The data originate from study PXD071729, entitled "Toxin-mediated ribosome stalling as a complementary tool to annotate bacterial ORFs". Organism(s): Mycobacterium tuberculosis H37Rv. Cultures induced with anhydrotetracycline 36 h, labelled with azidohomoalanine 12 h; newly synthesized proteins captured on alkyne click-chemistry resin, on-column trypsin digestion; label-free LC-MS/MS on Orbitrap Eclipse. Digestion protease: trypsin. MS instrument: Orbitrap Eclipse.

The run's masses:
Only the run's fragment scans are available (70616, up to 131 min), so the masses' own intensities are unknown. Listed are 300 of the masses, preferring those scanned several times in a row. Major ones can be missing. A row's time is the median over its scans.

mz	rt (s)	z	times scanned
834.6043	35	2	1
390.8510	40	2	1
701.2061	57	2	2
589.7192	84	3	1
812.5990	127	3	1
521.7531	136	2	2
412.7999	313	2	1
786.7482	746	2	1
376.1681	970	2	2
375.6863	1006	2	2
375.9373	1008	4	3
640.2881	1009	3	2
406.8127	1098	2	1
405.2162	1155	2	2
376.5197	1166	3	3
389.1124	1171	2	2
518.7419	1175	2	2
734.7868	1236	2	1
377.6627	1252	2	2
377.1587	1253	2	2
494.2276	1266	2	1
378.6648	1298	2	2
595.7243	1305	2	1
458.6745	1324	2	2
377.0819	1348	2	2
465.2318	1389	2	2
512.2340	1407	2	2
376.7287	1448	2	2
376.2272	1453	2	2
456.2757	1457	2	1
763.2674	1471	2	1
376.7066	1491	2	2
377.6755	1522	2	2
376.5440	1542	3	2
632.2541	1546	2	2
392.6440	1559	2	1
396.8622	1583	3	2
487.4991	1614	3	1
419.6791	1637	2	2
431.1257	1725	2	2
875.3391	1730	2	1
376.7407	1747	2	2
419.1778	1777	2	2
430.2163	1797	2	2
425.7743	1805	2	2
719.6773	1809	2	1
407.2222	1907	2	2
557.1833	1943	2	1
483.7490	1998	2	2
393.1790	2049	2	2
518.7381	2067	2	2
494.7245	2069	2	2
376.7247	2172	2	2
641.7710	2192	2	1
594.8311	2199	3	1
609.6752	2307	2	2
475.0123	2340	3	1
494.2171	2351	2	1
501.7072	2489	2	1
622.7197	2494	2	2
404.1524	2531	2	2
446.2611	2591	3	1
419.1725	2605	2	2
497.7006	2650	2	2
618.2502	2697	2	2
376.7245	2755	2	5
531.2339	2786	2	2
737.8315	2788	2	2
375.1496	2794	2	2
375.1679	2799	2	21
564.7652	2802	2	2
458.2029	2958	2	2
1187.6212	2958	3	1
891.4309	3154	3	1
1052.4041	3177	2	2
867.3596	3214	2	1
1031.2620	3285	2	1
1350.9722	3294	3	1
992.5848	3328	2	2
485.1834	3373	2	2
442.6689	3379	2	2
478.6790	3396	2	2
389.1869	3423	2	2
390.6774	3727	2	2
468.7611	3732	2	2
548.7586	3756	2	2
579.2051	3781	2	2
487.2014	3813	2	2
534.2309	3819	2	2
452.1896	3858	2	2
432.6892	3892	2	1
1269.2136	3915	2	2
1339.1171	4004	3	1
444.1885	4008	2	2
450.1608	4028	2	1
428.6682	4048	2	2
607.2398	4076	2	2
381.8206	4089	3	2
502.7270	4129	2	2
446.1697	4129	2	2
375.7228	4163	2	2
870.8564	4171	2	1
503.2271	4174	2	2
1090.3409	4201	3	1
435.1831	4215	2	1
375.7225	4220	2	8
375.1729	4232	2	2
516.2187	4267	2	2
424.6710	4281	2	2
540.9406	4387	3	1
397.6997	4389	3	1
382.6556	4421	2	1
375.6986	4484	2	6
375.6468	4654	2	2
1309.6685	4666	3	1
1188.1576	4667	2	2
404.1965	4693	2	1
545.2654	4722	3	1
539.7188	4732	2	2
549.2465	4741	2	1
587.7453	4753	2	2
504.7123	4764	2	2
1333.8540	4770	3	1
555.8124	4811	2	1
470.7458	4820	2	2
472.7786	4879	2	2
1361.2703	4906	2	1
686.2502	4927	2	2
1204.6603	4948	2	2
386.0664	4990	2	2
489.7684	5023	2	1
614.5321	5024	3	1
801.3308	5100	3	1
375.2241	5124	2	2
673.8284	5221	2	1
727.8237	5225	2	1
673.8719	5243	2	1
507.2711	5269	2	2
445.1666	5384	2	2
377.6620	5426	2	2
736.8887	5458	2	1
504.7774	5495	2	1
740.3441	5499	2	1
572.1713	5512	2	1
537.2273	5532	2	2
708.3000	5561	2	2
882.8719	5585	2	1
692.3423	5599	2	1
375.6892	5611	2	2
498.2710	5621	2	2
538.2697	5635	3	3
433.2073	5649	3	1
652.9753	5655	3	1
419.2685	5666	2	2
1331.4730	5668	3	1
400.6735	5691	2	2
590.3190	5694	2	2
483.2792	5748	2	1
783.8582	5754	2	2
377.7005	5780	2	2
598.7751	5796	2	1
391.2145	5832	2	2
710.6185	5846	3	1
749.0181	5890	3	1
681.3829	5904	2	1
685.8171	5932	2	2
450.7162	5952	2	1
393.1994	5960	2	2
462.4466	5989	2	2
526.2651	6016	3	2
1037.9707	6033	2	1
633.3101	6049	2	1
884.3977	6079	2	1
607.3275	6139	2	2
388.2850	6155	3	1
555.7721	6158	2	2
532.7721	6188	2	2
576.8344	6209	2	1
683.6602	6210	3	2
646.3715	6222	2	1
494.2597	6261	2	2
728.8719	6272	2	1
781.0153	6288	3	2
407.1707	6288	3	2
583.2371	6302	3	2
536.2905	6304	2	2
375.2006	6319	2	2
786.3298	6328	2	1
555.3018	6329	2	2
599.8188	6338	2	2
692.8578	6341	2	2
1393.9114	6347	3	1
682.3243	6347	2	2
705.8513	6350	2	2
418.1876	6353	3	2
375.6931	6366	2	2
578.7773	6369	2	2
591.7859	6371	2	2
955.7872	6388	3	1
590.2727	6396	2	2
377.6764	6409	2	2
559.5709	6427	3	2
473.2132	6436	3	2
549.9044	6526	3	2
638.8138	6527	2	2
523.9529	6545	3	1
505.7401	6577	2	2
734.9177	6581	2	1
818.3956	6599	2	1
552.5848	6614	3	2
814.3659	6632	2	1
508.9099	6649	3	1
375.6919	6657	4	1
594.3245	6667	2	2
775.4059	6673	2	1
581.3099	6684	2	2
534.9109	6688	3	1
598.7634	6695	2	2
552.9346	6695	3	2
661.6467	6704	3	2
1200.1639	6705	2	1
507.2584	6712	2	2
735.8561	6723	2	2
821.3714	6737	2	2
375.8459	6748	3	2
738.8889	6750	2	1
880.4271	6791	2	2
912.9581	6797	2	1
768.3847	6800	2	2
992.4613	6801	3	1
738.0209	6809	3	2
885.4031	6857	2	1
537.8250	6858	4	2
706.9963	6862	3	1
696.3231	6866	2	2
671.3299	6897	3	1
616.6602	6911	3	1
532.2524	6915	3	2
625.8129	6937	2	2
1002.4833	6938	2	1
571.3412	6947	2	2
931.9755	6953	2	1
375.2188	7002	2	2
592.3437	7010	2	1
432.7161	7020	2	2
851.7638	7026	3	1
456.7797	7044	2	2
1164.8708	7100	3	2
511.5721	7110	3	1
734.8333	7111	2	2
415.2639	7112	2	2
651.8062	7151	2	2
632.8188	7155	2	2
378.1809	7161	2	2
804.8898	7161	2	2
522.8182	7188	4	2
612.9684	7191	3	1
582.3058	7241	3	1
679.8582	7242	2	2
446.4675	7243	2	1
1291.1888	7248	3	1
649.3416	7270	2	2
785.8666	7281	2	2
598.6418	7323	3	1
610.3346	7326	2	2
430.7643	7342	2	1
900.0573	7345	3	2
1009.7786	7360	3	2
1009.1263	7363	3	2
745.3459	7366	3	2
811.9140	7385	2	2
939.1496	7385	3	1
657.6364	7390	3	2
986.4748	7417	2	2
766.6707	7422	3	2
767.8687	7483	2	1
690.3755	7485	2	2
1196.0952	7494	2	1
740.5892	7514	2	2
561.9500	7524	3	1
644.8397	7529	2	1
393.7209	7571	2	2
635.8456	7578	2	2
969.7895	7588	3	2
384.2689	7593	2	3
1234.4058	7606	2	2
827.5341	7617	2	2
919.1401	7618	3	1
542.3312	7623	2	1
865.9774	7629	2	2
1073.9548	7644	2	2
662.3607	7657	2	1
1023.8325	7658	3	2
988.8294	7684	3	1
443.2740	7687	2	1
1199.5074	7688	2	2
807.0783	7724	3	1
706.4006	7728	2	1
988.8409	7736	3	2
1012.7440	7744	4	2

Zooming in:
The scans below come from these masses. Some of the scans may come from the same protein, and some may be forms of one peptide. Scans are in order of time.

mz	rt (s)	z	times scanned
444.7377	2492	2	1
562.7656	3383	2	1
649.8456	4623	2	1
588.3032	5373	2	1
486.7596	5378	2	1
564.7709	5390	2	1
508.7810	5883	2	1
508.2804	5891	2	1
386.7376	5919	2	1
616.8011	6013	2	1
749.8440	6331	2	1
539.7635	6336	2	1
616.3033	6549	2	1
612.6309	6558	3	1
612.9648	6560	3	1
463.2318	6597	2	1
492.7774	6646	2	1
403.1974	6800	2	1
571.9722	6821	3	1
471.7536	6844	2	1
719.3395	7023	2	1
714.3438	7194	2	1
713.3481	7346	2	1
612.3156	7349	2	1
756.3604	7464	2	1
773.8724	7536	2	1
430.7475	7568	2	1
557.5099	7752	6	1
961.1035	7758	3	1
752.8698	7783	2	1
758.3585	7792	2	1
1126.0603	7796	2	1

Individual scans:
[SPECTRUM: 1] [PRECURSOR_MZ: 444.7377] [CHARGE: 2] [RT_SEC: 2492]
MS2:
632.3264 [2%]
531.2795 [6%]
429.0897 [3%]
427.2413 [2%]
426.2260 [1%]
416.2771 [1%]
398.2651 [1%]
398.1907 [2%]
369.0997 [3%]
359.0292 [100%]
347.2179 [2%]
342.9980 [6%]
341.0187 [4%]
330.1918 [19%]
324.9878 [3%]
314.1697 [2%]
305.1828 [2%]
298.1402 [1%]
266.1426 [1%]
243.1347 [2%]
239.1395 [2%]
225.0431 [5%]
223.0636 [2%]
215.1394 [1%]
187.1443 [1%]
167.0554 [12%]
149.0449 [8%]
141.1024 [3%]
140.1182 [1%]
Candidate sequences:
* [Acetyl]-TLTPEASK (good)
Annotation: 531.2795 (y5), 239.1395 (b2-H2O), 305.1828 (y3), 632.3264 (y6), 266.1426 (y5++)

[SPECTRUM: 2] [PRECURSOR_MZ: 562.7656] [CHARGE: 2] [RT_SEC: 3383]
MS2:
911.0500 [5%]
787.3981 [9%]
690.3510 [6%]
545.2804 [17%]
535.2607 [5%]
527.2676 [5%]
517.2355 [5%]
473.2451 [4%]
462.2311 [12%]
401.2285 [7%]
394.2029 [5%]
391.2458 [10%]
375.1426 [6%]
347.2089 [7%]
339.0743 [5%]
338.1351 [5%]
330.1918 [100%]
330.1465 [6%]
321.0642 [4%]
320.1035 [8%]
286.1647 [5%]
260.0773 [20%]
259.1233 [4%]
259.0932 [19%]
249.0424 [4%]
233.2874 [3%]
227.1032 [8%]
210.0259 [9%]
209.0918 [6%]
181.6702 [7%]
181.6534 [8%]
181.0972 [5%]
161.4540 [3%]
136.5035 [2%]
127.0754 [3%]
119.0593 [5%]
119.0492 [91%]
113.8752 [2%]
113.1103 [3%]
Candidate sequences:
* [Gln->pyro-Glu]-QPEPEVDTAR (good)
Annotation: 462.2311 (y4), 787.3981 (y7), 347.2089 (y3), 690.3510 (y6), 209.0918 (b2), 394.2029 (y7++), 181.0972 (a2), 338.1351 (b3)

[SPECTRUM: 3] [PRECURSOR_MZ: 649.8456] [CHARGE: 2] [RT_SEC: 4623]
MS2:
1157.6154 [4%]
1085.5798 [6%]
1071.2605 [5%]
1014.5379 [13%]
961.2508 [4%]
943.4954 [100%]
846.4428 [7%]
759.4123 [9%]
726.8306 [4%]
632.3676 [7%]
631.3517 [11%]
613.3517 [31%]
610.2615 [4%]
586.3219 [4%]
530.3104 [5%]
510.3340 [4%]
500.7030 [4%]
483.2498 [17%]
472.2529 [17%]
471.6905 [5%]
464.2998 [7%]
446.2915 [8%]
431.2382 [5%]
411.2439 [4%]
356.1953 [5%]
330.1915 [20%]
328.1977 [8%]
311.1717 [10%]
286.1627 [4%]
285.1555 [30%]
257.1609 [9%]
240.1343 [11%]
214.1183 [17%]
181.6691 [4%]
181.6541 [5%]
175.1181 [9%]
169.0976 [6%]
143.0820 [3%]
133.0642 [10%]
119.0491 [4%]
Candidate sequences:
* AAAAAPSGTAVGAGAR (firm)
Annotation: 943.4954 (y11), 285.1555 (b4), 472.2529 (y11++), 214.1183 (b3), 1014.5379 (y12), 240.1343 (internal-AAP), 311.1717 (internal-AAAP), 257.1609 (a4), 759.4123 (y9), 175.1181 (y1), 328.1977 (a5), 846.4428 (y10), 169.0976 (internal-AP), 1085.5798 (y13), 356.1953 (b5), 431.2382 (y5), 530.3104 (y6), 143.0820 (b2)

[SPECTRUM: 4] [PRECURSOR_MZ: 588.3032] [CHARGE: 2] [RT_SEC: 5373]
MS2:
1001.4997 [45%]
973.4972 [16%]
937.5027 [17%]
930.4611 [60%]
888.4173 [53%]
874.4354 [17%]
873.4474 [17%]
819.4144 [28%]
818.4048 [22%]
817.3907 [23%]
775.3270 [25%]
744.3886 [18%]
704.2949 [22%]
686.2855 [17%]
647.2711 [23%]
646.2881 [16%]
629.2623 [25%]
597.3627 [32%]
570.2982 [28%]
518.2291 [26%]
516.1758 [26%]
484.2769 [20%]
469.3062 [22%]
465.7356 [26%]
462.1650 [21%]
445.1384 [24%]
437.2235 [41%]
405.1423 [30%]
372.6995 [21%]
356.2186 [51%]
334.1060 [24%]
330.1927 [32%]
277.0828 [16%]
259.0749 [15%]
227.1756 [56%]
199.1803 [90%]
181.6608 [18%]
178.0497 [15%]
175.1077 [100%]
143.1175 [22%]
Candidate sequences:
* LIELQM[Oxidation]EGAVG (firm)
Annotation: 175.1077 (y2), 199.1803 (a2), 930.4611 (b8), 227.1756 (b2), 356.2186 (b3), 1001.4997 (b9), 597.3627 (b5), 405.1423 (internal-QM[Oxidation]E), 518.2291 (internal-ELQM[Oxidation]), 334.1060 (internal-M[Oxidation]EG), 469.3062 (b4), 462.1650 (internal-QM[Oxidation]EG), 484.2769 (internal-IELQ), 744.3886 (b6), 937.5027 (b9-CH4SO), 873.4474 (b7), 973.4972 (a9)

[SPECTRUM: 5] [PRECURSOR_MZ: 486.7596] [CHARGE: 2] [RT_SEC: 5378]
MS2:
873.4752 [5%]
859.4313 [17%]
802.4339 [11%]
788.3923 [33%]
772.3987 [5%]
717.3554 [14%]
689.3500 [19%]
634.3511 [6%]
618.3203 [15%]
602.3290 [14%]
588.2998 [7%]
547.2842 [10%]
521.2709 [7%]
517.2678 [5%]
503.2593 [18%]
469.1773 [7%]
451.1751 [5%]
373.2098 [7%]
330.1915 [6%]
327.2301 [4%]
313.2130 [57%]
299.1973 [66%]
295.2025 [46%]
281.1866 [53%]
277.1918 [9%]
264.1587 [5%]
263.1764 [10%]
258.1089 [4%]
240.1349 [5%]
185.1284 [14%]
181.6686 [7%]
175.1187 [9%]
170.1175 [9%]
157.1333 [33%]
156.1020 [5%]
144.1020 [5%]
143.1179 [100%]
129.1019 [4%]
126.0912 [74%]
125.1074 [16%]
Candidate sequences:
* IAADVAAEGR (firm)
Annotation: 157.1333 (a2), 788.3923 (y8), 503.2593 (y5), 859.4313 (y9), 185.1284 (b2), 602.3290 (y6), 717.3554 (y7), 175.1187 (y1), 258.1089 (internal-AAD)

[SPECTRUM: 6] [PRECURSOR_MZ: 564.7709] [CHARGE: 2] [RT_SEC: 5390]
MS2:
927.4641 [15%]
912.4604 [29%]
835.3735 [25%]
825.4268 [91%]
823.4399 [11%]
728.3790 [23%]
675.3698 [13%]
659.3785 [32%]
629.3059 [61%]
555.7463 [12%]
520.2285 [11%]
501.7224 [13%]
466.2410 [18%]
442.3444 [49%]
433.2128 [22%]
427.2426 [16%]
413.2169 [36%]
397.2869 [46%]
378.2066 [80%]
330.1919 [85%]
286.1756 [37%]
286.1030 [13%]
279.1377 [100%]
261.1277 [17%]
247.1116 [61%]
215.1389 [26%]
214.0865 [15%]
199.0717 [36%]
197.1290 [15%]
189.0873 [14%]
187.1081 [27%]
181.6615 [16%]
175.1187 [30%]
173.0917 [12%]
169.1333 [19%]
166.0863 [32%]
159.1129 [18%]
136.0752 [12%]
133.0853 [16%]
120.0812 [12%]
Candidate sequences:
* DTSPVYYQR (firm)
Annotation: 825.4268 (y6), 629.3059 (y4), 413.2169 (y6++), 199.0717 (b2-H2O), 175.1187 (y1), 912.4604 (y7), 728.3790 (y5), 466.2410 (y3), 189.0873 (a2), 286.1030 (b3-H2O), 136.0752 (immonium Y)

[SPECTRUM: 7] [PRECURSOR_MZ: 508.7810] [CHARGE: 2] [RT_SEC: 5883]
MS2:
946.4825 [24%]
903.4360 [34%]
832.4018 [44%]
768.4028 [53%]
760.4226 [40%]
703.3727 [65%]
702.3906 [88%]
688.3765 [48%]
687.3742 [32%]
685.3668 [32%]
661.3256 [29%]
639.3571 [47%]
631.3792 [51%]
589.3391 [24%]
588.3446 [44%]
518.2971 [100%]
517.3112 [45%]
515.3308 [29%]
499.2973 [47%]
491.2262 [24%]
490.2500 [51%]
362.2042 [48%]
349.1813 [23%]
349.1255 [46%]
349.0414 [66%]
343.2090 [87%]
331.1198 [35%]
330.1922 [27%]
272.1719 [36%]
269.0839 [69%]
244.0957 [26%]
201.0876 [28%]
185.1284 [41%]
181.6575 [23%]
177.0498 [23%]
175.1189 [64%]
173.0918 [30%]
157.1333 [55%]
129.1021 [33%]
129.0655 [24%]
Candidate sequences:
* EAINATIQR via the M+1 peak (firm)
Annotation: 702.3906 (y6), 175.1189 (y1), 499.2973 (y4-H2O), 517.3112 (y4), 588.3446 (y5), 685.3668 (y6-NH3), 173.0918 (a2), 201.0876 (b2)

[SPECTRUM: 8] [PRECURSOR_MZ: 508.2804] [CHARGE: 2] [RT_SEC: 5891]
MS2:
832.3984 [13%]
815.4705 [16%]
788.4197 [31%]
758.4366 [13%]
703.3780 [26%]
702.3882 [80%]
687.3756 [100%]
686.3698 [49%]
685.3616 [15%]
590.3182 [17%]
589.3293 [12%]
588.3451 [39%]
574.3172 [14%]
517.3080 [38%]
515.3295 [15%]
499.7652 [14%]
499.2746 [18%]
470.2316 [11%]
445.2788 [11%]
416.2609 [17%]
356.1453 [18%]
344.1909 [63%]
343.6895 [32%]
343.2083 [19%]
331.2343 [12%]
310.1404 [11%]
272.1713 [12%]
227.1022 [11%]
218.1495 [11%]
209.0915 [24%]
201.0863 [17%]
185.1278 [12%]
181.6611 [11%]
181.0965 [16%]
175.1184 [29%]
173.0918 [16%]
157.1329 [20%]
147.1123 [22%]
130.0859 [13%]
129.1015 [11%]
Candidate sequences:
* EAINATIQR (firm)
Annotation: 702.3882 (y6), 588.3451 (y5), 517.3080 (y4), 175.1184 (y1), 499.2746 (prec-H2O++), 416.2609 (y3), 201.0863 (b2), 815.4705 (y7), 173.0918 (a2), 685.3616 (y6-NH3), 499.7652 (prec-NH3++)

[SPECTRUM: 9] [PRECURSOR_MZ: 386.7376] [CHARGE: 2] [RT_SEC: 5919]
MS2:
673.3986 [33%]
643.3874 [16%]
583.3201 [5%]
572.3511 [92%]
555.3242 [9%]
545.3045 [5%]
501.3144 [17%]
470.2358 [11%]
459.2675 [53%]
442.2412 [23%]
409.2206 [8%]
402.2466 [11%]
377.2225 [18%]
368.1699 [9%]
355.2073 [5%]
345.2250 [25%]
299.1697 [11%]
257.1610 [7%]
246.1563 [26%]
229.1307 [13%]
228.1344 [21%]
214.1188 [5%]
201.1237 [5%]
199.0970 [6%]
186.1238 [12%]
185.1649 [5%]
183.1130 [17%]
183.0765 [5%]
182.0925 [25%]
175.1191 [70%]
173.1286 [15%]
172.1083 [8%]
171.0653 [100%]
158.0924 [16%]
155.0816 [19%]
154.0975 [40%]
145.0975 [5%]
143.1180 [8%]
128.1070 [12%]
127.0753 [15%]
Candidate sequences:
* VTAVQVR (firm)
Annotation: 572.3511 (y5), 175.1191 (y1), 673.3986 (y6), 183.1130 (b2-H2O), 501.3144 (y4), 158.0924 (y1-NH3), 173.1286 (a2), 299.1697 (internal-AVQ), 402.2466 (y3), 555.3242 (y5-NH3), 257.1610 (y2-NH3), 201.1237 (b2)

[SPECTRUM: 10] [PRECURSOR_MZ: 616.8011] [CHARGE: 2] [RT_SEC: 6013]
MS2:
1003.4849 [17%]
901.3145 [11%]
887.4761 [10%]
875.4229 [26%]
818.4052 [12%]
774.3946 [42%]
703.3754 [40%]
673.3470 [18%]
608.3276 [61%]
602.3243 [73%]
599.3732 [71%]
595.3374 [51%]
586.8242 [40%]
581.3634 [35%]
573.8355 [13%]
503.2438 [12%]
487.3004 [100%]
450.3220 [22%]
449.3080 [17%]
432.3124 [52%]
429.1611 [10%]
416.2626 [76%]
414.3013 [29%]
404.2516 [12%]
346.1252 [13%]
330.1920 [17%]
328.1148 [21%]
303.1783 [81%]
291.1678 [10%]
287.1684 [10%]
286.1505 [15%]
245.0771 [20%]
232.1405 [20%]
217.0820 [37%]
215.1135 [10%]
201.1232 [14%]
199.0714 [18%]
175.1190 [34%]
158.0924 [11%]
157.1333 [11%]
Candidate sequences:
* DTEITAVAC[Carbamidomethyl]PR (firm)
Annotation: 774.3946 (y7), 217.0820 (b2), 175.1190 (y1), 328.1148 (b3-H2O), 199.0714 (b2-H2O), 673.3470 (y6), 346.1252 (b3), 503.2438 (y4), 158.0924 (y1-NH3), 887.4761 (y8)

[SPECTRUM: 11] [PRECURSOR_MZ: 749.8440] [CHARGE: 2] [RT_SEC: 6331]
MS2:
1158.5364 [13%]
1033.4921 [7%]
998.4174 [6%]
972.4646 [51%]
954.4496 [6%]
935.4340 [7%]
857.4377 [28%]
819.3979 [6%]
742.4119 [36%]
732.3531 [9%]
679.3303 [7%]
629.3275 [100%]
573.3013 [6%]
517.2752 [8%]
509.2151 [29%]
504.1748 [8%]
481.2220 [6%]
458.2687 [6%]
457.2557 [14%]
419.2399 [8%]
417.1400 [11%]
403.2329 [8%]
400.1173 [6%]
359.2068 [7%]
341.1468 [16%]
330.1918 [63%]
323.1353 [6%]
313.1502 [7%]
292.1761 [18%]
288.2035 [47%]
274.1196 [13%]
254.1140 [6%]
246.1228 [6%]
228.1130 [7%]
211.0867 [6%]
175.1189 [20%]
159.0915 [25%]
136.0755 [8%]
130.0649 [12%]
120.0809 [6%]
Candidate sequences:
* [Gln->pyro-Glu]-QAASWDDLPEDIR (firm)
Annotation: 629.3275 (y5), 972.4646 (y8), 288.2035 (y2), 742.4119 (y6), 509.2151 (b5-H2O), 857.4377 (y7), 159.0915 (immonium W), 175.1189 (y1), 341.1468 (b4), 274.1196 (internal-SW), 1158.5364 (y9), 417.1400 (internal-WDD), 403.2329 (y3), 504.1748 (internal-SWDD), 313.1502 (a4), 954.4496 (y8-H2O), 246.1228 (internal-SW-CO), 254.1140 (b3), 323.1353 (b4-H2O)

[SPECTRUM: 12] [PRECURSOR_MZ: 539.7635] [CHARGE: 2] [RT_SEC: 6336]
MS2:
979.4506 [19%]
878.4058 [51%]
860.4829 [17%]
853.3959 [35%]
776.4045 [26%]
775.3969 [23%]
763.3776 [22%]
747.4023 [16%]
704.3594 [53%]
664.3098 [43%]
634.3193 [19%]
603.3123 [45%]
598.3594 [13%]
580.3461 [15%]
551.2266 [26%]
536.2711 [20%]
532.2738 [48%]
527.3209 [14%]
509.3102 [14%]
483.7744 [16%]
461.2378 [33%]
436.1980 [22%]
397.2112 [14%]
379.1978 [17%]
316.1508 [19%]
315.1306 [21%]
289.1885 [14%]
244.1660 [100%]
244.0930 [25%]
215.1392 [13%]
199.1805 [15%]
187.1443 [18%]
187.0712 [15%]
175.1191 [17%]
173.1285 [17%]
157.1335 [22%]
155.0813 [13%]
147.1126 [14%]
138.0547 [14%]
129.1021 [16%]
Candidate sequences:
* VTDVLDTC[Carbamidomethyl]R (firm)
Annotation: 878.4058 (y7), 664.3098 (y5), 551.2266 (y4), 436.1980 (y3), 763.3776 (y6), 979.4506 (y8), 316.1508 (b3), 175.1191 (y1), 173.1285 (a2), 397.2112 (b4-H2O)
Likely co-fragmented peptide: QALTLADQATAAGDAAK, 3+, precursor 539.28. Ions: 147.1126 (y1), 289.1885 (y3), 461.2378 (y5), 527.3209 (b5), 532.2738 (y6), 598.3594 (b6), 603.3123 (y7), 704.3594 (y8), 775.3969 (y9)

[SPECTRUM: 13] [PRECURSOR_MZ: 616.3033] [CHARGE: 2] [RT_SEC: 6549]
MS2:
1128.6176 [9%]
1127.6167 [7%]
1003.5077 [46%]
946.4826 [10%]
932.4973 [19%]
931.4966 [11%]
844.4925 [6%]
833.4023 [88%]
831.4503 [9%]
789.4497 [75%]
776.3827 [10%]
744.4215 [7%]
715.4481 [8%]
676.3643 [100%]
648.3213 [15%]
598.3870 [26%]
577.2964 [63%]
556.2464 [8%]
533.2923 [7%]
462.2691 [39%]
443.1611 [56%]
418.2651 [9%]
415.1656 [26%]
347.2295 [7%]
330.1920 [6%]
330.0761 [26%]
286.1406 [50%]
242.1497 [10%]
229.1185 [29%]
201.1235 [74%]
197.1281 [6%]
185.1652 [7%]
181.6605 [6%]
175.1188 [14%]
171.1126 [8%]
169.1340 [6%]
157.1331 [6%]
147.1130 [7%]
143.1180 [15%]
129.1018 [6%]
Candidate sequences:
* C[Pyro-carbamidomethyl]DALLVDTVSR (fair)
Annotation: 676.3643 (y6), 789.4497 (y7), 201.1235 (internal-TV), 577.2964 (y5), 443.1611 (b4), 462.2691 (y4), 415.1656 (a4), 330.0761 (b3), 175.1188 (y1), 556.2464 (b5)

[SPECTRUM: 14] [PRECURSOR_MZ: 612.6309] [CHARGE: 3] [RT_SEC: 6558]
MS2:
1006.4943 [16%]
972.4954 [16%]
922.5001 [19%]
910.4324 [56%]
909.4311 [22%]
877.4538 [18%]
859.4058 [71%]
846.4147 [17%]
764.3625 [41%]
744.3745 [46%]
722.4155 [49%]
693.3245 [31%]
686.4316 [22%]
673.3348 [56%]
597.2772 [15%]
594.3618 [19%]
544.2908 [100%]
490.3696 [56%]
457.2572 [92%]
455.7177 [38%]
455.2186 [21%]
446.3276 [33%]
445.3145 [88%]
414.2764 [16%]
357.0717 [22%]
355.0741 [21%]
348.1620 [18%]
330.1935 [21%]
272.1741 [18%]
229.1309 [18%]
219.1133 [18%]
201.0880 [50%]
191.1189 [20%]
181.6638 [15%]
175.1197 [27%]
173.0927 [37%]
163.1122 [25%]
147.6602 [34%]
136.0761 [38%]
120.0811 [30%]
Candidate sequences:
* YGTALGATELDAESPQGR (good)
Annotation: 544.2908 (y5), 457.2572 (y4), 859.4058 (y8), 673.3348 (y6), 744.3745 (y7), 136.0761 (immonium Y), 175.1197 (y1), 229.1309 (y4++), 846.4147 (b9-H2O), 972.4954 (y9)

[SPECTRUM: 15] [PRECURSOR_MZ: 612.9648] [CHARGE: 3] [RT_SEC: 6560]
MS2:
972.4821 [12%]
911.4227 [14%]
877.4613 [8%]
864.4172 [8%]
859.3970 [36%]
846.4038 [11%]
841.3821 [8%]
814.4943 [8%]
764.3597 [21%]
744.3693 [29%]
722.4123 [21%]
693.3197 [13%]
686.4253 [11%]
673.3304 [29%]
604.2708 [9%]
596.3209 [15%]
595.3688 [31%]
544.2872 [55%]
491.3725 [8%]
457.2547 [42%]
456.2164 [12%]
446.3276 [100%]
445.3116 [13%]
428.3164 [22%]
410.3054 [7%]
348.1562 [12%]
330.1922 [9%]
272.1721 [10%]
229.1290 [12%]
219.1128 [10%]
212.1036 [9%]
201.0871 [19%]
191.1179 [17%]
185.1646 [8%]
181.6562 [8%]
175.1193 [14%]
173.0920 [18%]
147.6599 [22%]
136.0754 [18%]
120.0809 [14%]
Candidate sequences:
* YGTALGATELDAESPQGR via the M+1 peak (good)
Annotation: 544.2872 (y5), 457.2547 (y4), 859.3970 (y8), 744.3693 (y7), 673.3304 (y6), 136.0754 (immonium Y), 175.1193 (y1), 972.4821 (y9), 229.1290 (y4++), 846.4038 (b9-H2O), 864.4172 (b9), 841.3821 (y8-H2O)

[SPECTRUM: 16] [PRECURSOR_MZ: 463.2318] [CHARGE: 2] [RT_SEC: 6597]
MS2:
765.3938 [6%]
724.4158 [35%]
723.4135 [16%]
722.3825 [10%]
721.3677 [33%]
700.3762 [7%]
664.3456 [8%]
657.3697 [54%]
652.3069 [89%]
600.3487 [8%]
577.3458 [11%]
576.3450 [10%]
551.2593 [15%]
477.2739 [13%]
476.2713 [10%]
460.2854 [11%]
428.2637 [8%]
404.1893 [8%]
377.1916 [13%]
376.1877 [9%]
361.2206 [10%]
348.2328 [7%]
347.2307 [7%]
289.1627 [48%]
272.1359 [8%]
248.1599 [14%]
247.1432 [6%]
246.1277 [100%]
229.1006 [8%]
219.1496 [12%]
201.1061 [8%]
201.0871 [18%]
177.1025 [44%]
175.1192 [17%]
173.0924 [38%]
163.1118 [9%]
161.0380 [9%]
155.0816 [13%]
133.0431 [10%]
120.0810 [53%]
Candidate sequences:
* GFGGM[Oxidation]VSVR (firm)
Annotation: 657.3697 (y7-CH4SO), 120.0810 (immonium F), 177.1025 (a2), 721.3677 (y7), 175.1192 (y1), 460.2854 (y4), 361.2206 (y3), 664.3456 (y6), 600.3487 (y6-CH4SO)
Likely co-fragmented peptide: C[Carbamidomethyl]ITFDNR, 2+, precursor 463.21. Ions: 289.1627 (y2), 404.1893 (y3), 551.2593 (y4), 652.3069 (y5), 765.3938 (y6)

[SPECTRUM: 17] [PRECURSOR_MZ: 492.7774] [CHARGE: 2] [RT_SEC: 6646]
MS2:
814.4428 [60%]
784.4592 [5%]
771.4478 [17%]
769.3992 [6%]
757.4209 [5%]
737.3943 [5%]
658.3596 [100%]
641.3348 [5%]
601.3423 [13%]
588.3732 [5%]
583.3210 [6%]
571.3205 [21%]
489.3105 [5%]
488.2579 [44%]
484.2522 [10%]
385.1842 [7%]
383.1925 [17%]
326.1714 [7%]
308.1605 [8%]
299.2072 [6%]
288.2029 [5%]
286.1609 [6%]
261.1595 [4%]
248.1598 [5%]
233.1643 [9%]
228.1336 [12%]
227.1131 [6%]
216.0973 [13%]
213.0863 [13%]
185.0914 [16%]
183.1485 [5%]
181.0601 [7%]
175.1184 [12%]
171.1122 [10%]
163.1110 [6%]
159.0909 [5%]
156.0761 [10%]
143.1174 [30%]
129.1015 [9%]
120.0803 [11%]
Candidate sequences:
* AVGVSPGELR (firm)
Annotation: 658.3596 (y6), 814.4428 (y8), 143.1174 (a2), 571.3205 (y5), 185.0914 (internal-SP), 228.1336 (b3), 175.1184 (y1), 171.1122 (b2), 286.1609 (y5++), 288.2029 (y2), 641.3348 (y6-NH3), 757.4209 (y7)
Likely co-fragmented peptide: DPLGIGAANR, 2+, precursor 492.27. Ions: 213.0863 (b2), 326.1714 (b3), 383.1925 (b4), 488.2579 (y5), 601.3423 (y6), 771.4478 (y8)

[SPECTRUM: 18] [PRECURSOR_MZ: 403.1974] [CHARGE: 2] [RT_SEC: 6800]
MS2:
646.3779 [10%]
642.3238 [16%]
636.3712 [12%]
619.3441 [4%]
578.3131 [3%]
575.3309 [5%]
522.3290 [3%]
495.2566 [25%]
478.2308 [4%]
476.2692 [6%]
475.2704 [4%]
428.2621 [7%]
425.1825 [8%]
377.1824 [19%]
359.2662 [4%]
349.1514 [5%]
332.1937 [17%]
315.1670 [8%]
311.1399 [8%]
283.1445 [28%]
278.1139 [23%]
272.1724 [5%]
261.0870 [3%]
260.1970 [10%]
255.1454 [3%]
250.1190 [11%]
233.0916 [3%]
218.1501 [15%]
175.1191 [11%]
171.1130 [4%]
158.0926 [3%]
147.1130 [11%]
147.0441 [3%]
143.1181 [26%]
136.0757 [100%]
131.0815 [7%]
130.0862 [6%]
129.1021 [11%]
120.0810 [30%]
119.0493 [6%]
Candidate sequences:
* [Acetyl]-M[Oxidation]AALADR (good)
Annotation: 175.1191 (y1), 158.0926 (y1-NH3), 261.0870 (b2), 233.0916 (a2)

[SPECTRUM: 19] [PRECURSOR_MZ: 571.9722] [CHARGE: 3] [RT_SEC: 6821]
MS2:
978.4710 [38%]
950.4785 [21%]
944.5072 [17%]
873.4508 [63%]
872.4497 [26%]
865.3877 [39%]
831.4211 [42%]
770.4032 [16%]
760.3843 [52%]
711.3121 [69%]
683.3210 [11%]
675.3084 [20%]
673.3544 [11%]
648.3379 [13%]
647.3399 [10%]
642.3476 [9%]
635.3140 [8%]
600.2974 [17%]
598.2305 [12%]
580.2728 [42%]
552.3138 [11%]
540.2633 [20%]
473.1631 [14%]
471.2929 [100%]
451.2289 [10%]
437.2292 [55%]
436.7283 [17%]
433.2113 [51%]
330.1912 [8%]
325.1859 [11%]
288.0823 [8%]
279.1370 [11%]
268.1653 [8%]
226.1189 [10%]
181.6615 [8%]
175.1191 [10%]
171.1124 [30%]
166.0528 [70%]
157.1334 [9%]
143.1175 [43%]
Candidate sequences:
* AVIGTAEQLASSDPGVAK (good)
Annotation: 471.2929 (y5), 760.3843 (y8), 143.1175 (a2), 831.4211 (y9), 171.1124 (b2), 944.5072 (y10), 770.4032 (b8), 325.1859 (internal-PGVA), 673.3544 (y7), 642.3476 (b7)

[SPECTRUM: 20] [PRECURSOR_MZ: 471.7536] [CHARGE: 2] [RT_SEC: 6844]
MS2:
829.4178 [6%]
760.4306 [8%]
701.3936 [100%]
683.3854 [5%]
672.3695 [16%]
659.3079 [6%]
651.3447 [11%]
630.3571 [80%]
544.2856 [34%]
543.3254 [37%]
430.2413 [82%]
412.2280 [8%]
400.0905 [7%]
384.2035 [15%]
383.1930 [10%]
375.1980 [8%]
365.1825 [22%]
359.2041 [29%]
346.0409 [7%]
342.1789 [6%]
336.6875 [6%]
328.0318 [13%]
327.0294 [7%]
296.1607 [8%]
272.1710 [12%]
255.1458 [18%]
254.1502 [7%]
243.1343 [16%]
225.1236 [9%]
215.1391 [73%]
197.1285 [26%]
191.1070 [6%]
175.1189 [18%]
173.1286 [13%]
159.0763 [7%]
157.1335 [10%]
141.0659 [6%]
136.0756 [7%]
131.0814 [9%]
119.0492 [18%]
Candidate sequences:
* LGLDPANSR (good)
Annotation: 544.2856 (y5), 175.1189 (y1), 829.4178 (y8), 659.3079 (y6)
Likely co-fragmented peptide: ELASLASPR, 2+, precursor 472.26. Ions: 243.1343 (b2), 272.1710 (y2), 359.2041 (y3), 430.2413 (y4), 543.3254 (y5), 630.3571 (y6), 701.3936 (y7)

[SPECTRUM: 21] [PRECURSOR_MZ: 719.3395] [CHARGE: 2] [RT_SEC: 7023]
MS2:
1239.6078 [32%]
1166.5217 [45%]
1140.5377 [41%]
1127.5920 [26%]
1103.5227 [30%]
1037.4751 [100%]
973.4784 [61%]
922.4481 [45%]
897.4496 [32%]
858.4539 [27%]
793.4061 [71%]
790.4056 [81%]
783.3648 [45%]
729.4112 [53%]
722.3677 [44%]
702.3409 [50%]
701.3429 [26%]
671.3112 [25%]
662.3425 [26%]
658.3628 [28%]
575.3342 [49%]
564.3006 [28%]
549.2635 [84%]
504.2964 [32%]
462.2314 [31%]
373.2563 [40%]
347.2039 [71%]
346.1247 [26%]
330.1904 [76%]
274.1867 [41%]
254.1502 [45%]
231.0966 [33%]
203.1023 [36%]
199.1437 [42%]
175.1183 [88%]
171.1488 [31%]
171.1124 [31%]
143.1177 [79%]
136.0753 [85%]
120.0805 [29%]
Candidate sequences:
* GLTEDEAM[Oxidation]AMVVR (firm)
Annotation: 1037.4751 (y9), 175.1183 (y1), 143.1177 (a2), 793.4061 (y7), 973.4784 (y9-CH4SO), 729.4112 (y7-CH4SO), 575.3342 (y5), 1166.5217 (y10), 922.4481 (y8), 254.1502 (b3-H2O), 722.3677 (y6), 274.1867 (y2), 373.2563 (y3), 504.2964 (y4), 171.1124 (b2), 858.4539 (y8-CH4SO), 346.1247 (internal-TED)

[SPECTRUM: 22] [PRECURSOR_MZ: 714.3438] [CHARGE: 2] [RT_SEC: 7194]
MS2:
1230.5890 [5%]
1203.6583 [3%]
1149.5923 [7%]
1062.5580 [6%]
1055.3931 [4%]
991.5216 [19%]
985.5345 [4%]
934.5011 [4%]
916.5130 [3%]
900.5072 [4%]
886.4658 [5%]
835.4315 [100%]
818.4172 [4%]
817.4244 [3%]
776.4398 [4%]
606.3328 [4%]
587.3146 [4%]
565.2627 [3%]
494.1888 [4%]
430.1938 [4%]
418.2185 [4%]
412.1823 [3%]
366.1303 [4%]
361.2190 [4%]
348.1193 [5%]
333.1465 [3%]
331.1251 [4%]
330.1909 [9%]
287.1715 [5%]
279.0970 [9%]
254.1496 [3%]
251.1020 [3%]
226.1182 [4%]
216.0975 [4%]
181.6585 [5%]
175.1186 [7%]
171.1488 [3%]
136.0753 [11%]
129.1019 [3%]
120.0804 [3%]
Candidate sequences:
* YDSAGVPTFESVR (firm)
Annotation: 835.4315 (y7), 991.5216 (y9), 136.0753 (immonium Y), 279.0970 (b2), 1149.5923 (y11), 175.1186 (y1), 1062.5580 (y10), 348.1193 (b3-H2O), 361.2190 (y3), 366.1303 (b3), 934.5011 (y8), 216.0975 (internal-SAG), 418.2185 (y7++), 331.1251 (internal-DSAG), 494.1888 (b5), 251.1020 (a2), 817.4244 (y7-H2O), 254.1496 (internal-GVP), 120.0804 (immonium F)

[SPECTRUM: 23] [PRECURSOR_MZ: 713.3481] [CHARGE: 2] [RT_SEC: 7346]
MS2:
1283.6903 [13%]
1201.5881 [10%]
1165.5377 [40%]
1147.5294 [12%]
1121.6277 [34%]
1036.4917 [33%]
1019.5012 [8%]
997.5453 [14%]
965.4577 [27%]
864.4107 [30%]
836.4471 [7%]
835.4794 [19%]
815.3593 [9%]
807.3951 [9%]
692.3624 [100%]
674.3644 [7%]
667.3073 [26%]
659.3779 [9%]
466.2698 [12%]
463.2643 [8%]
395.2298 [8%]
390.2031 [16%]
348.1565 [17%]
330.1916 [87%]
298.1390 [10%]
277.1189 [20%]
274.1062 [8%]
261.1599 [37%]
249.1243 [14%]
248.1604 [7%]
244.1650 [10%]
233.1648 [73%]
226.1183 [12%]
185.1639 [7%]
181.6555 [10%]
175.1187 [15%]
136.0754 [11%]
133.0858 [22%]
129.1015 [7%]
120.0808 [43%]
Candidate sequences:
* IFEATGDPEAFTK (firm)
Annotation: 692.3624 (y6), 233.1648 (a2), 120.0808 (immonium F), 1165.5377 (y11), 261.1599 (b2), 1036.4917 (y10), 864.4107 (y8), 965.4577 (y9), 277.1189 (internal-FE), 348.1565 (internal-FEA), 390.2031 (b3), 249.1243 (internal-FT), 466.2698 (y4), 1147.5294 (y11-H2O), 298.1390 (internal-PEA), 807.3951 (y7), 395.2298 (y3), 274.1062 (internal-TGD), 129.1015 (y1-H2O), 248.1604 (y2)

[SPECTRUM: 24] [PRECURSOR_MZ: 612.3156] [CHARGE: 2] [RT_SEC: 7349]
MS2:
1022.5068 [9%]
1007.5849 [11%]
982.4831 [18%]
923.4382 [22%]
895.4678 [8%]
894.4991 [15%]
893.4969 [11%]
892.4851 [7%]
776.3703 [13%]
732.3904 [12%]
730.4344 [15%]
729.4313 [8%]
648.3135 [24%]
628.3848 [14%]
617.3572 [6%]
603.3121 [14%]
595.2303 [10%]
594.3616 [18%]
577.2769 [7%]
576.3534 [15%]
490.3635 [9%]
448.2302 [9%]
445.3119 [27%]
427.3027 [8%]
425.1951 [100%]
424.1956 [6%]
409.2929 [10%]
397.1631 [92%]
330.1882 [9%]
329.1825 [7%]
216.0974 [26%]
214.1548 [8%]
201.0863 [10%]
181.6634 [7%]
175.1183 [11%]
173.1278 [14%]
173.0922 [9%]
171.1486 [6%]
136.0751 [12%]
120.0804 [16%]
Candidate sequences:
* QLSYDEVLTR (firm)
Annotation: 982.4831 (y8), 603.3121 (prec-H2O++), 136.0751 (immonium Y), 732.3904 (y6), 175.1183 (y1), 448.2302 (y7++), 214.1548 (a2), 329.1825 (b3), 617.3572 (y5)
Likely co-fragmented peptide: EAVFQAEAAMR, 2+, precursor 611.80. Ions: 201.0863 (b2), 577.2769 (y5), 648.3135 (y6), 776.3703 (y7), 923.4382 (y8), 1022.5068 (y9)

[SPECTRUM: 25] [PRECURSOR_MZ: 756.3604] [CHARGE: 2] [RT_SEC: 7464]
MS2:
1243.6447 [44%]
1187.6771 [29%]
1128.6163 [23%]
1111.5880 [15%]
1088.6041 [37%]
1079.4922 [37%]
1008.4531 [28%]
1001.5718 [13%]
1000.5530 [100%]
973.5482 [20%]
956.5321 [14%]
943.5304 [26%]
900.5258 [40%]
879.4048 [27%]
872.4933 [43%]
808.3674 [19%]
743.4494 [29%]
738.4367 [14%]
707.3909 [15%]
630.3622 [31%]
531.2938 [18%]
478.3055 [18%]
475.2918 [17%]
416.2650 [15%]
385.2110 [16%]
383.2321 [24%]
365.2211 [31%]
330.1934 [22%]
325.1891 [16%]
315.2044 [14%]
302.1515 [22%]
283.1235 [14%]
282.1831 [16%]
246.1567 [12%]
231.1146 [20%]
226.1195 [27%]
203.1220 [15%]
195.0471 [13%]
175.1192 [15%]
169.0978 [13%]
Candidate sequences:
* FTALAEAGDEQFGR (good)
Annotation: 1079.4922 (y10), 1008.4531 (y9), 879.4048 (y8), 302.1515 (b3-H2O), 231.1146 (b2-H2O), 808.3674 (y7), 175.1192 (y1)
Likely co-fragmented peptide: VGIDQGAEIVDVAAR, 2+, precursor 756.90. Ions: 246.1567 (y2), 385.2110 (b4), 416.2650 (y4), 531.2938 (y5), 630.3622 (y6), 743.4494 (y7), 872.4933 (y8), 943.5304 (y9), 1000.5530 (y10), 1128.6163 (y11), 1243.6447 (y12)

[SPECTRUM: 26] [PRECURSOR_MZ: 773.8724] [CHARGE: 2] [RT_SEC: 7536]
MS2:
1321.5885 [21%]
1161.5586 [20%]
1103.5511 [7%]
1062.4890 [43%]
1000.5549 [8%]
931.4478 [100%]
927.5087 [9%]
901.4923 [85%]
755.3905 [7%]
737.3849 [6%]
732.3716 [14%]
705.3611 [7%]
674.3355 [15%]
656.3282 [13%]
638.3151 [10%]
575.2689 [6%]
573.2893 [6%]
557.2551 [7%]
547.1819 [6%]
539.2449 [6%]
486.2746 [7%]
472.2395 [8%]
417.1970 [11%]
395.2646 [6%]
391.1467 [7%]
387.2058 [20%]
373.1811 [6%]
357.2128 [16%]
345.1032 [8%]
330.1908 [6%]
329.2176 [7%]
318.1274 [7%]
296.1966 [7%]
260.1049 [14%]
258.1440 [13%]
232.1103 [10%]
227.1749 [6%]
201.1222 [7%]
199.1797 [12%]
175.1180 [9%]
Candidate sequences:
* AMDNDVPVC[Carbamidomethyl]VLSAR (good)
Annotation: 901.4923 (y8), 175.1180 (y1), 1000.5549 (y9), 705.3611 (y6), 547.1819 (b5)
Likely co-fragmented peptide: LIC[Carbamidomethyl]VMPENTSVER, 2+, precursor 774.38. Ions: 227.1749 (b2), 387.2058 (b3), 486.2746 (b4), 931.4478 (y8), 1062.4890 (y9), 1321.5885 (y11)

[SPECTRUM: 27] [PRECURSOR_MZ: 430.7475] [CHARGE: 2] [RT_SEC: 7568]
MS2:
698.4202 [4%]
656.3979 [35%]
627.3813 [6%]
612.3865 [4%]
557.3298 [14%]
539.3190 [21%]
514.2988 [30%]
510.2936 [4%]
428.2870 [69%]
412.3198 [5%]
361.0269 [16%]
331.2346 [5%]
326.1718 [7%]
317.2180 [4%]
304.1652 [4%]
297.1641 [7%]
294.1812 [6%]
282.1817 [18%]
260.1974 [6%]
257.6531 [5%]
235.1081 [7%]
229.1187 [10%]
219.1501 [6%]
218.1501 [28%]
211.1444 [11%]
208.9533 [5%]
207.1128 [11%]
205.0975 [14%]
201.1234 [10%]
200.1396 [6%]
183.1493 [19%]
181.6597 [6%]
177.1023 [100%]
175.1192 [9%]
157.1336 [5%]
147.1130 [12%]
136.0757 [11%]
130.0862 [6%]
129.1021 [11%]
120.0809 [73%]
Candidate sequences:
* GFVEPIAK (firm)
Annotation: 177.1023 (a2), 120.0809 (immonium F), 428.2870 (y4), 656.3979 (y6), 218.1501 (y2), 539.3190 (y5-H2O), 183.1493 (internal-PI-CO), 282.1817 (internal-PIA), 557.3298 (y5), 205.0975 (b2), 147.1130 (y1), 211.1444 (internal-PI), 129.1021 (y1-H2O), 229.1187 (internal-VE), 201.1234 (y2-NH3), 326.1718 (internal-VEP), 130.0862 (y1-NH3), 200.1396 (y2-H2O), 331.2346 (y3), 304.1652 (b3)

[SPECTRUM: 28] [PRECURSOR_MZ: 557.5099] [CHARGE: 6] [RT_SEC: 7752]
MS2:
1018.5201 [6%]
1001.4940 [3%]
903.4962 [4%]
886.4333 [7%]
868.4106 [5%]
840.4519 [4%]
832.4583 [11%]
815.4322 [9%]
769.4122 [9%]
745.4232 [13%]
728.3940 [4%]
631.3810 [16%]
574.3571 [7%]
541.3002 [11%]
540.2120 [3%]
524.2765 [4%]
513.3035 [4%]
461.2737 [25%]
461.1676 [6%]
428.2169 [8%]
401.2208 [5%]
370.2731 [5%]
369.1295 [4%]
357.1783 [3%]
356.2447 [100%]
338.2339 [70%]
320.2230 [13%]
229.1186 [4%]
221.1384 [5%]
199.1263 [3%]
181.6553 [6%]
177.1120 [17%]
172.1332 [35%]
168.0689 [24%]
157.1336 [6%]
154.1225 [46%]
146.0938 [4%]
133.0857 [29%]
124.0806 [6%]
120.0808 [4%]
Candidate sequences: not identified
Several fragments fit a peptide of similar m/z: LANEILDASNGLGASVK, 3+, precursor 557.97. Ions: 428.2169 (b4), 461.2737 (y5), 541.3002 (b5), 574.3571 (y6), 631.3810 (y7), 745.4232 (y8), 769.4122 (b7), 832.4583 (y9), 840.4519 (b8), 1018.5201 (y11)

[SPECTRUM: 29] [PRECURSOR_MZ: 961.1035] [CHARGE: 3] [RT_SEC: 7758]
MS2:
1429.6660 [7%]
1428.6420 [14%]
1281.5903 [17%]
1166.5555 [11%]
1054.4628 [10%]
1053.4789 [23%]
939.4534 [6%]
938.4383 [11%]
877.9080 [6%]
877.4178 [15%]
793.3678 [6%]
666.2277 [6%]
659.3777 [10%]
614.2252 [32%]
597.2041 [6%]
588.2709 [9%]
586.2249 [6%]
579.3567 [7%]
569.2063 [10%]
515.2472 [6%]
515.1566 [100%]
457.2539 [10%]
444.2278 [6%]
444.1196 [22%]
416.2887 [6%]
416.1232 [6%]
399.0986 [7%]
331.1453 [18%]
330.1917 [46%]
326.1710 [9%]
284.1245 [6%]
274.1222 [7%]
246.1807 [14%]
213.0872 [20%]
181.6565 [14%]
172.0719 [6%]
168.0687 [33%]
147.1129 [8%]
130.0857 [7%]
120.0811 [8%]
Candidate sequences:
* C[Pyro-carbamidomethyl]EGNAVC[Carbamidomethyl]LGIAPDIFDLDDEDYAVVK (fair)
Annotation: 515.1566 (b5), 614.2252 (b6), 1053.4789 (y9), 444.1196 (b4), 213.0872 (internal-PD), 331.1453 (internal-AVC[Carbamidomethyl]), 1281.5903 (y11), 877.4178 (y15++), 246.1807 (y2), 1428.6420 (y12), 1166.5555 (y10), 938.4383 (y8), 326.1710 (internal-PDI), 588.2709 (internal-PDIFD), 120.0811 (immonium F), 147.1129 (y1), 130.0857 (y1-NH3), 274.1222 (internal-C[Carbamidomethyl]L), 579.3567 (y5), 284.1245 (internal-APD), 597.2041 (b6-NH3), 444.2278 (internal-AVC[Carbamidomethyl]L), 172.0719 (internal-GN), 416.2887 (y4), 416.1232 (a4)

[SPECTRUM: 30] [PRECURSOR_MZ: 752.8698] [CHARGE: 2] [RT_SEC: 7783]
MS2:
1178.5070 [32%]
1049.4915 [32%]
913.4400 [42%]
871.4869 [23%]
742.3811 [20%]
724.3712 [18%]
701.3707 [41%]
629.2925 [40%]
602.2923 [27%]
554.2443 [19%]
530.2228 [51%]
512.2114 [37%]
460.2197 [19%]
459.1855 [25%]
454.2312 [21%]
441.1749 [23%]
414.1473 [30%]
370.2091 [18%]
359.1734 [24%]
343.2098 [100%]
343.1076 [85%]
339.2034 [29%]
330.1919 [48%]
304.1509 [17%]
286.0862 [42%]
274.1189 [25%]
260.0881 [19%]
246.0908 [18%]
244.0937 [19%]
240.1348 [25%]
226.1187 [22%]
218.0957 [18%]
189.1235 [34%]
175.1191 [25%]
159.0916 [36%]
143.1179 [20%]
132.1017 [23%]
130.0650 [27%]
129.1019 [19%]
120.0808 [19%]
Candidate sequences:
* SGDAGAAVLSSWVDGL (firm)
Annotation: 530.2228 (b7), 629.2925 (b8), 512.2114 (b7-H2O), 159.0916 (immonium W), 189.1235 (y2), 459.1855 (b6), 441.1749 (b6-H2O), 132.1017 (y1), 742.3811 (b9), 460.2197 (internal-SSWV), 244.0937 (internal-GDA), 260.0881 (b3), 724.3712 (b9-H2O), 304.1509 (y3)

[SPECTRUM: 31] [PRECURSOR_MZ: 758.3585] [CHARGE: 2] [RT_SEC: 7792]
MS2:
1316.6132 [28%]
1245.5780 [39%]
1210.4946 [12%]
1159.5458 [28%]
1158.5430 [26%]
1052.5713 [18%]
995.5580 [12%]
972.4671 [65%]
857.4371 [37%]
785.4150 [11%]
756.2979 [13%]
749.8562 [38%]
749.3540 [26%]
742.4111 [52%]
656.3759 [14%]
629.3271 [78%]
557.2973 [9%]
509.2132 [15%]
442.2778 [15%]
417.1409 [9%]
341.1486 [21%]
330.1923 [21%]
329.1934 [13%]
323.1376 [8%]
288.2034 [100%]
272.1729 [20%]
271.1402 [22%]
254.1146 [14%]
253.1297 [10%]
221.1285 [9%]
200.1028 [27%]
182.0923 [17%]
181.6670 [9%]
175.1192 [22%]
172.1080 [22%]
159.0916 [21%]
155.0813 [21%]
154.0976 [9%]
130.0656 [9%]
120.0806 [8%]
Compared with scan 11, the neutral mass is about 17.03 Da heavier. Recurring here: scan 11's y1, y2, y5, y6, y7, y8 and y9. Shifted by that mass: that scan's b3 to 271.1402.
Candidate sequences:
* QAASWDDLPEDIR (firm)
Annotation: 288.2034 (y2), 629.3271 (y5), 972.4671 (y8), 742.4111 (y6), 1245.5780 (y10), 749.8562 (prec-H2O++ 13C), 857.4371 (y7), 1316.6132 (y11), 1159.5458 (y9 13C), 200.1028 (b2), 1158.5430 (y9), 749.3540 (prec-H2O++), 172.1080 (a2), 271.1402 (b3), 175.1192 (y1), 159.0916 (immonium W), 341.1486 (b4-NH3), 182.0923 (b2-H2O), 254.1146 (b3-NH3), 756.2979 (b7-H2O), 1210.4946 (b11-H2O), 253.1297 (b3-H2O), 417.1409 (internal-WDD)

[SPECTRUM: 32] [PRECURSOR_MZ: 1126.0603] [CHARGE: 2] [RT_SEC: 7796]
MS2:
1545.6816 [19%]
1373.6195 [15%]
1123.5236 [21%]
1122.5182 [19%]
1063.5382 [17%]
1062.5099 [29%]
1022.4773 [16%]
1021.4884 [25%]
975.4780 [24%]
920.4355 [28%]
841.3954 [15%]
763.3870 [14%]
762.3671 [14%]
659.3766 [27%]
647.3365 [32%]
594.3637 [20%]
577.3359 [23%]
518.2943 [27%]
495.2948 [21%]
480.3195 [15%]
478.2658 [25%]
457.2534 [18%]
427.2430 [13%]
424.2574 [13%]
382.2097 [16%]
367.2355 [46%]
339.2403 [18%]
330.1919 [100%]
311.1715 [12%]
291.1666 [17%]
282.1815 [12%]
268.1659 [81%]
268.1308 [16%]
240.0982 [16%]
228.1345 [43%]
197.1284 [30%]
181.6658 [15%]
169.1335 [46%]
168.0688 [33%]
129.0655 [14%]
Candidate sequences:
* LNPVAVIGDSYTTGTDEGGLGSK (firm)
Annotation: 268.1659 (internal-PVA), 367.2355 (internal-PVAV), 228.1345 (b2), 647.3365 (y7), 920.4355 (y10), 518.2943 (y6), 478.2658 (b5-NH3), 1021.4884 (y11), 577.3359 (b6-NH3), 495.2948 (b5), 1123.5236 (y12 13C), 594.3637 (b6), 1122.5182 (y12), 291.1666 (y3), 382.2097 (internal-NPVA), 480.3195 (internal-PVAVI), 762.3671 (y8), 424.2574 (b4), 311.1715 (internal-NPV)

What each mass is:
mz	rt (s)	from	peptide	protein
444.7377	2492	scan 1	[Acetyl]-TLTPEASK	Rv1461
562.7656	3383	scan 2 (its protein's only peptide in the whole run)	[Gln->pyro-Glu]-QPEPEVDTAR	Probable conserved integral membrane protein (O07235) (rests on one peptide)
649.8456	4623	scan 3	AAAAAPSGTAVGAGAR	espK
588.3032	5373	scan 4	LIELQM[Oxidation]EGAVG	Rv1461
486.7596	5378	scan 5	IAADVAAEGR	Rv0518
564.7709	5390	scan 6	DTSPVYYQR	Conserved protein (O53740)
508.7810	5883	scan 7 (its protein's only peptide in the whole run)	EAINATIQR via the M+1 peak	acpA (rests on one peptide)
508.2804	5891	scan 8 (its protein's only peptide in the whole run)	EAINATIQR	acpA (rests on one peptide)
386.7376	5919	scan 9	VTAVQVR	Rv1461
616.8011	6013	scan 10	DTEITAVAC[Carbamidomethyl]PR	murI
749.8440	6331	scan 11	[Gln->pyro-Glu]-QAASWDDLPEDIR	Rv1461
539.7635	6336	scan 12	VTDVLDTC[Carbamidomethyl]R	espK
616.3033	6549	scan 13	C[Pyro-carbamidomethyl]DALLVDTVSR (uncertain)	Rv1461, if the peptide is right
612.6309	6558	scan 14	YGTALGATELDAESPQGR	Phage shock protein A (IM30) (L7N673)
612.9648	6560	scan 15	YGTALGATELDAESPQGR via the M+1 peak	Phage shock protein A (IM30) (L7N673)
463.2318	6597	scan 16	GFGGM[Oxidation]VSVR	metB
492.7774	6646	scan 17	AVGVSPGELR	rpmC
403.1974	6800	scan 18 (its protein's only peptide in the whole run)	[Acetyl]-M[Oxidation]AALADR	ctpA (rests on one peptide)
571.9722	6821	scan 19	AVIGTAEQLASSDPGVAK	espK
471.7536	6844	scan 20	LGLDPANSR	iniC
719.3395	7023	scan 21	GLTEDEAM[Oxidation]AMVVR	Rv1461
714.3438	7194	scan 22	YDSAGVPTFESVR	Phage shock protein A (IM30) (L7N673)
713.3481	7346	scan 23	IFEATGDPEAFTK	murI
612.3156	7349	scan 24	QLSYDEVLTR	ligD
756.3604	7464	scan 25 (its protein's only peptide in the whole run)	FTALAEAGDEQFGR	fadD34 (rests on one peptide)
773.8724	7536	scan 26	AMDNDVPVC[Carbamidomethyl]VLSAR	prrA
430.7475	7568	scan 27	GFVEPIAK	Rv1461
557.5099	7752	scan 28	no label	-
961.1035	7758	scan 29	C[Pyro-carbamidomethyl]EGNAVC[Carbamidomethyl]LGIAPDIFDLDDEDYAVVK (uncertain)	fdxD, if the peptide is right
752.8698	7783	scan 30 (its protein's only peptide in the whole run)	SGDAGAAVLSSWVDGL	hisH (rests on one peptide)
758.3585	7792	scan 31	QAASWDDLPEDIR	Rv1461
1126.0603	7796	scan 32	LNPVAVIGDSYTTGTDEGGLGSK	Rv0518

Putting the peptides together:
- Scans 1, 4, 9, 11, 21, 27 and 31: 6 peptides of Iron-sulfur cluster assembly SufBD family protein Rv1461 (Rv1461, P9WFP7). These scans cover residues 2-9, 109-121, 289-295, 803-823 and 836-846 of its 846 residues. Scan 13 may belong here too.
- Scans 3, 12 and 19: 3 peptides of ESX-1 secretion-associated protein EspK (espK, P9WJC1). These scans cover residues 42-50, 375-390 and 580-597 of its 729 residues.
- Scans 5 and 32: 2 peptides of GDSL lipase Rv0518 (Rv0518, O33363). These scans cover residues 37-59 and 76-85 of its 231 residues.
- Scans 10 and 23: 2 peptides of Glutamate racemase (murI, P9WPW9). These scans cover residues 137-147 and 237-249 of its 271 residues.
- Scans 14, 15 and 22: 2 peptides of Phage shock protein A (IM30) (Rv1638A, L7N673). These scans cover residues 21-33 and 40-57 of its 85 residues.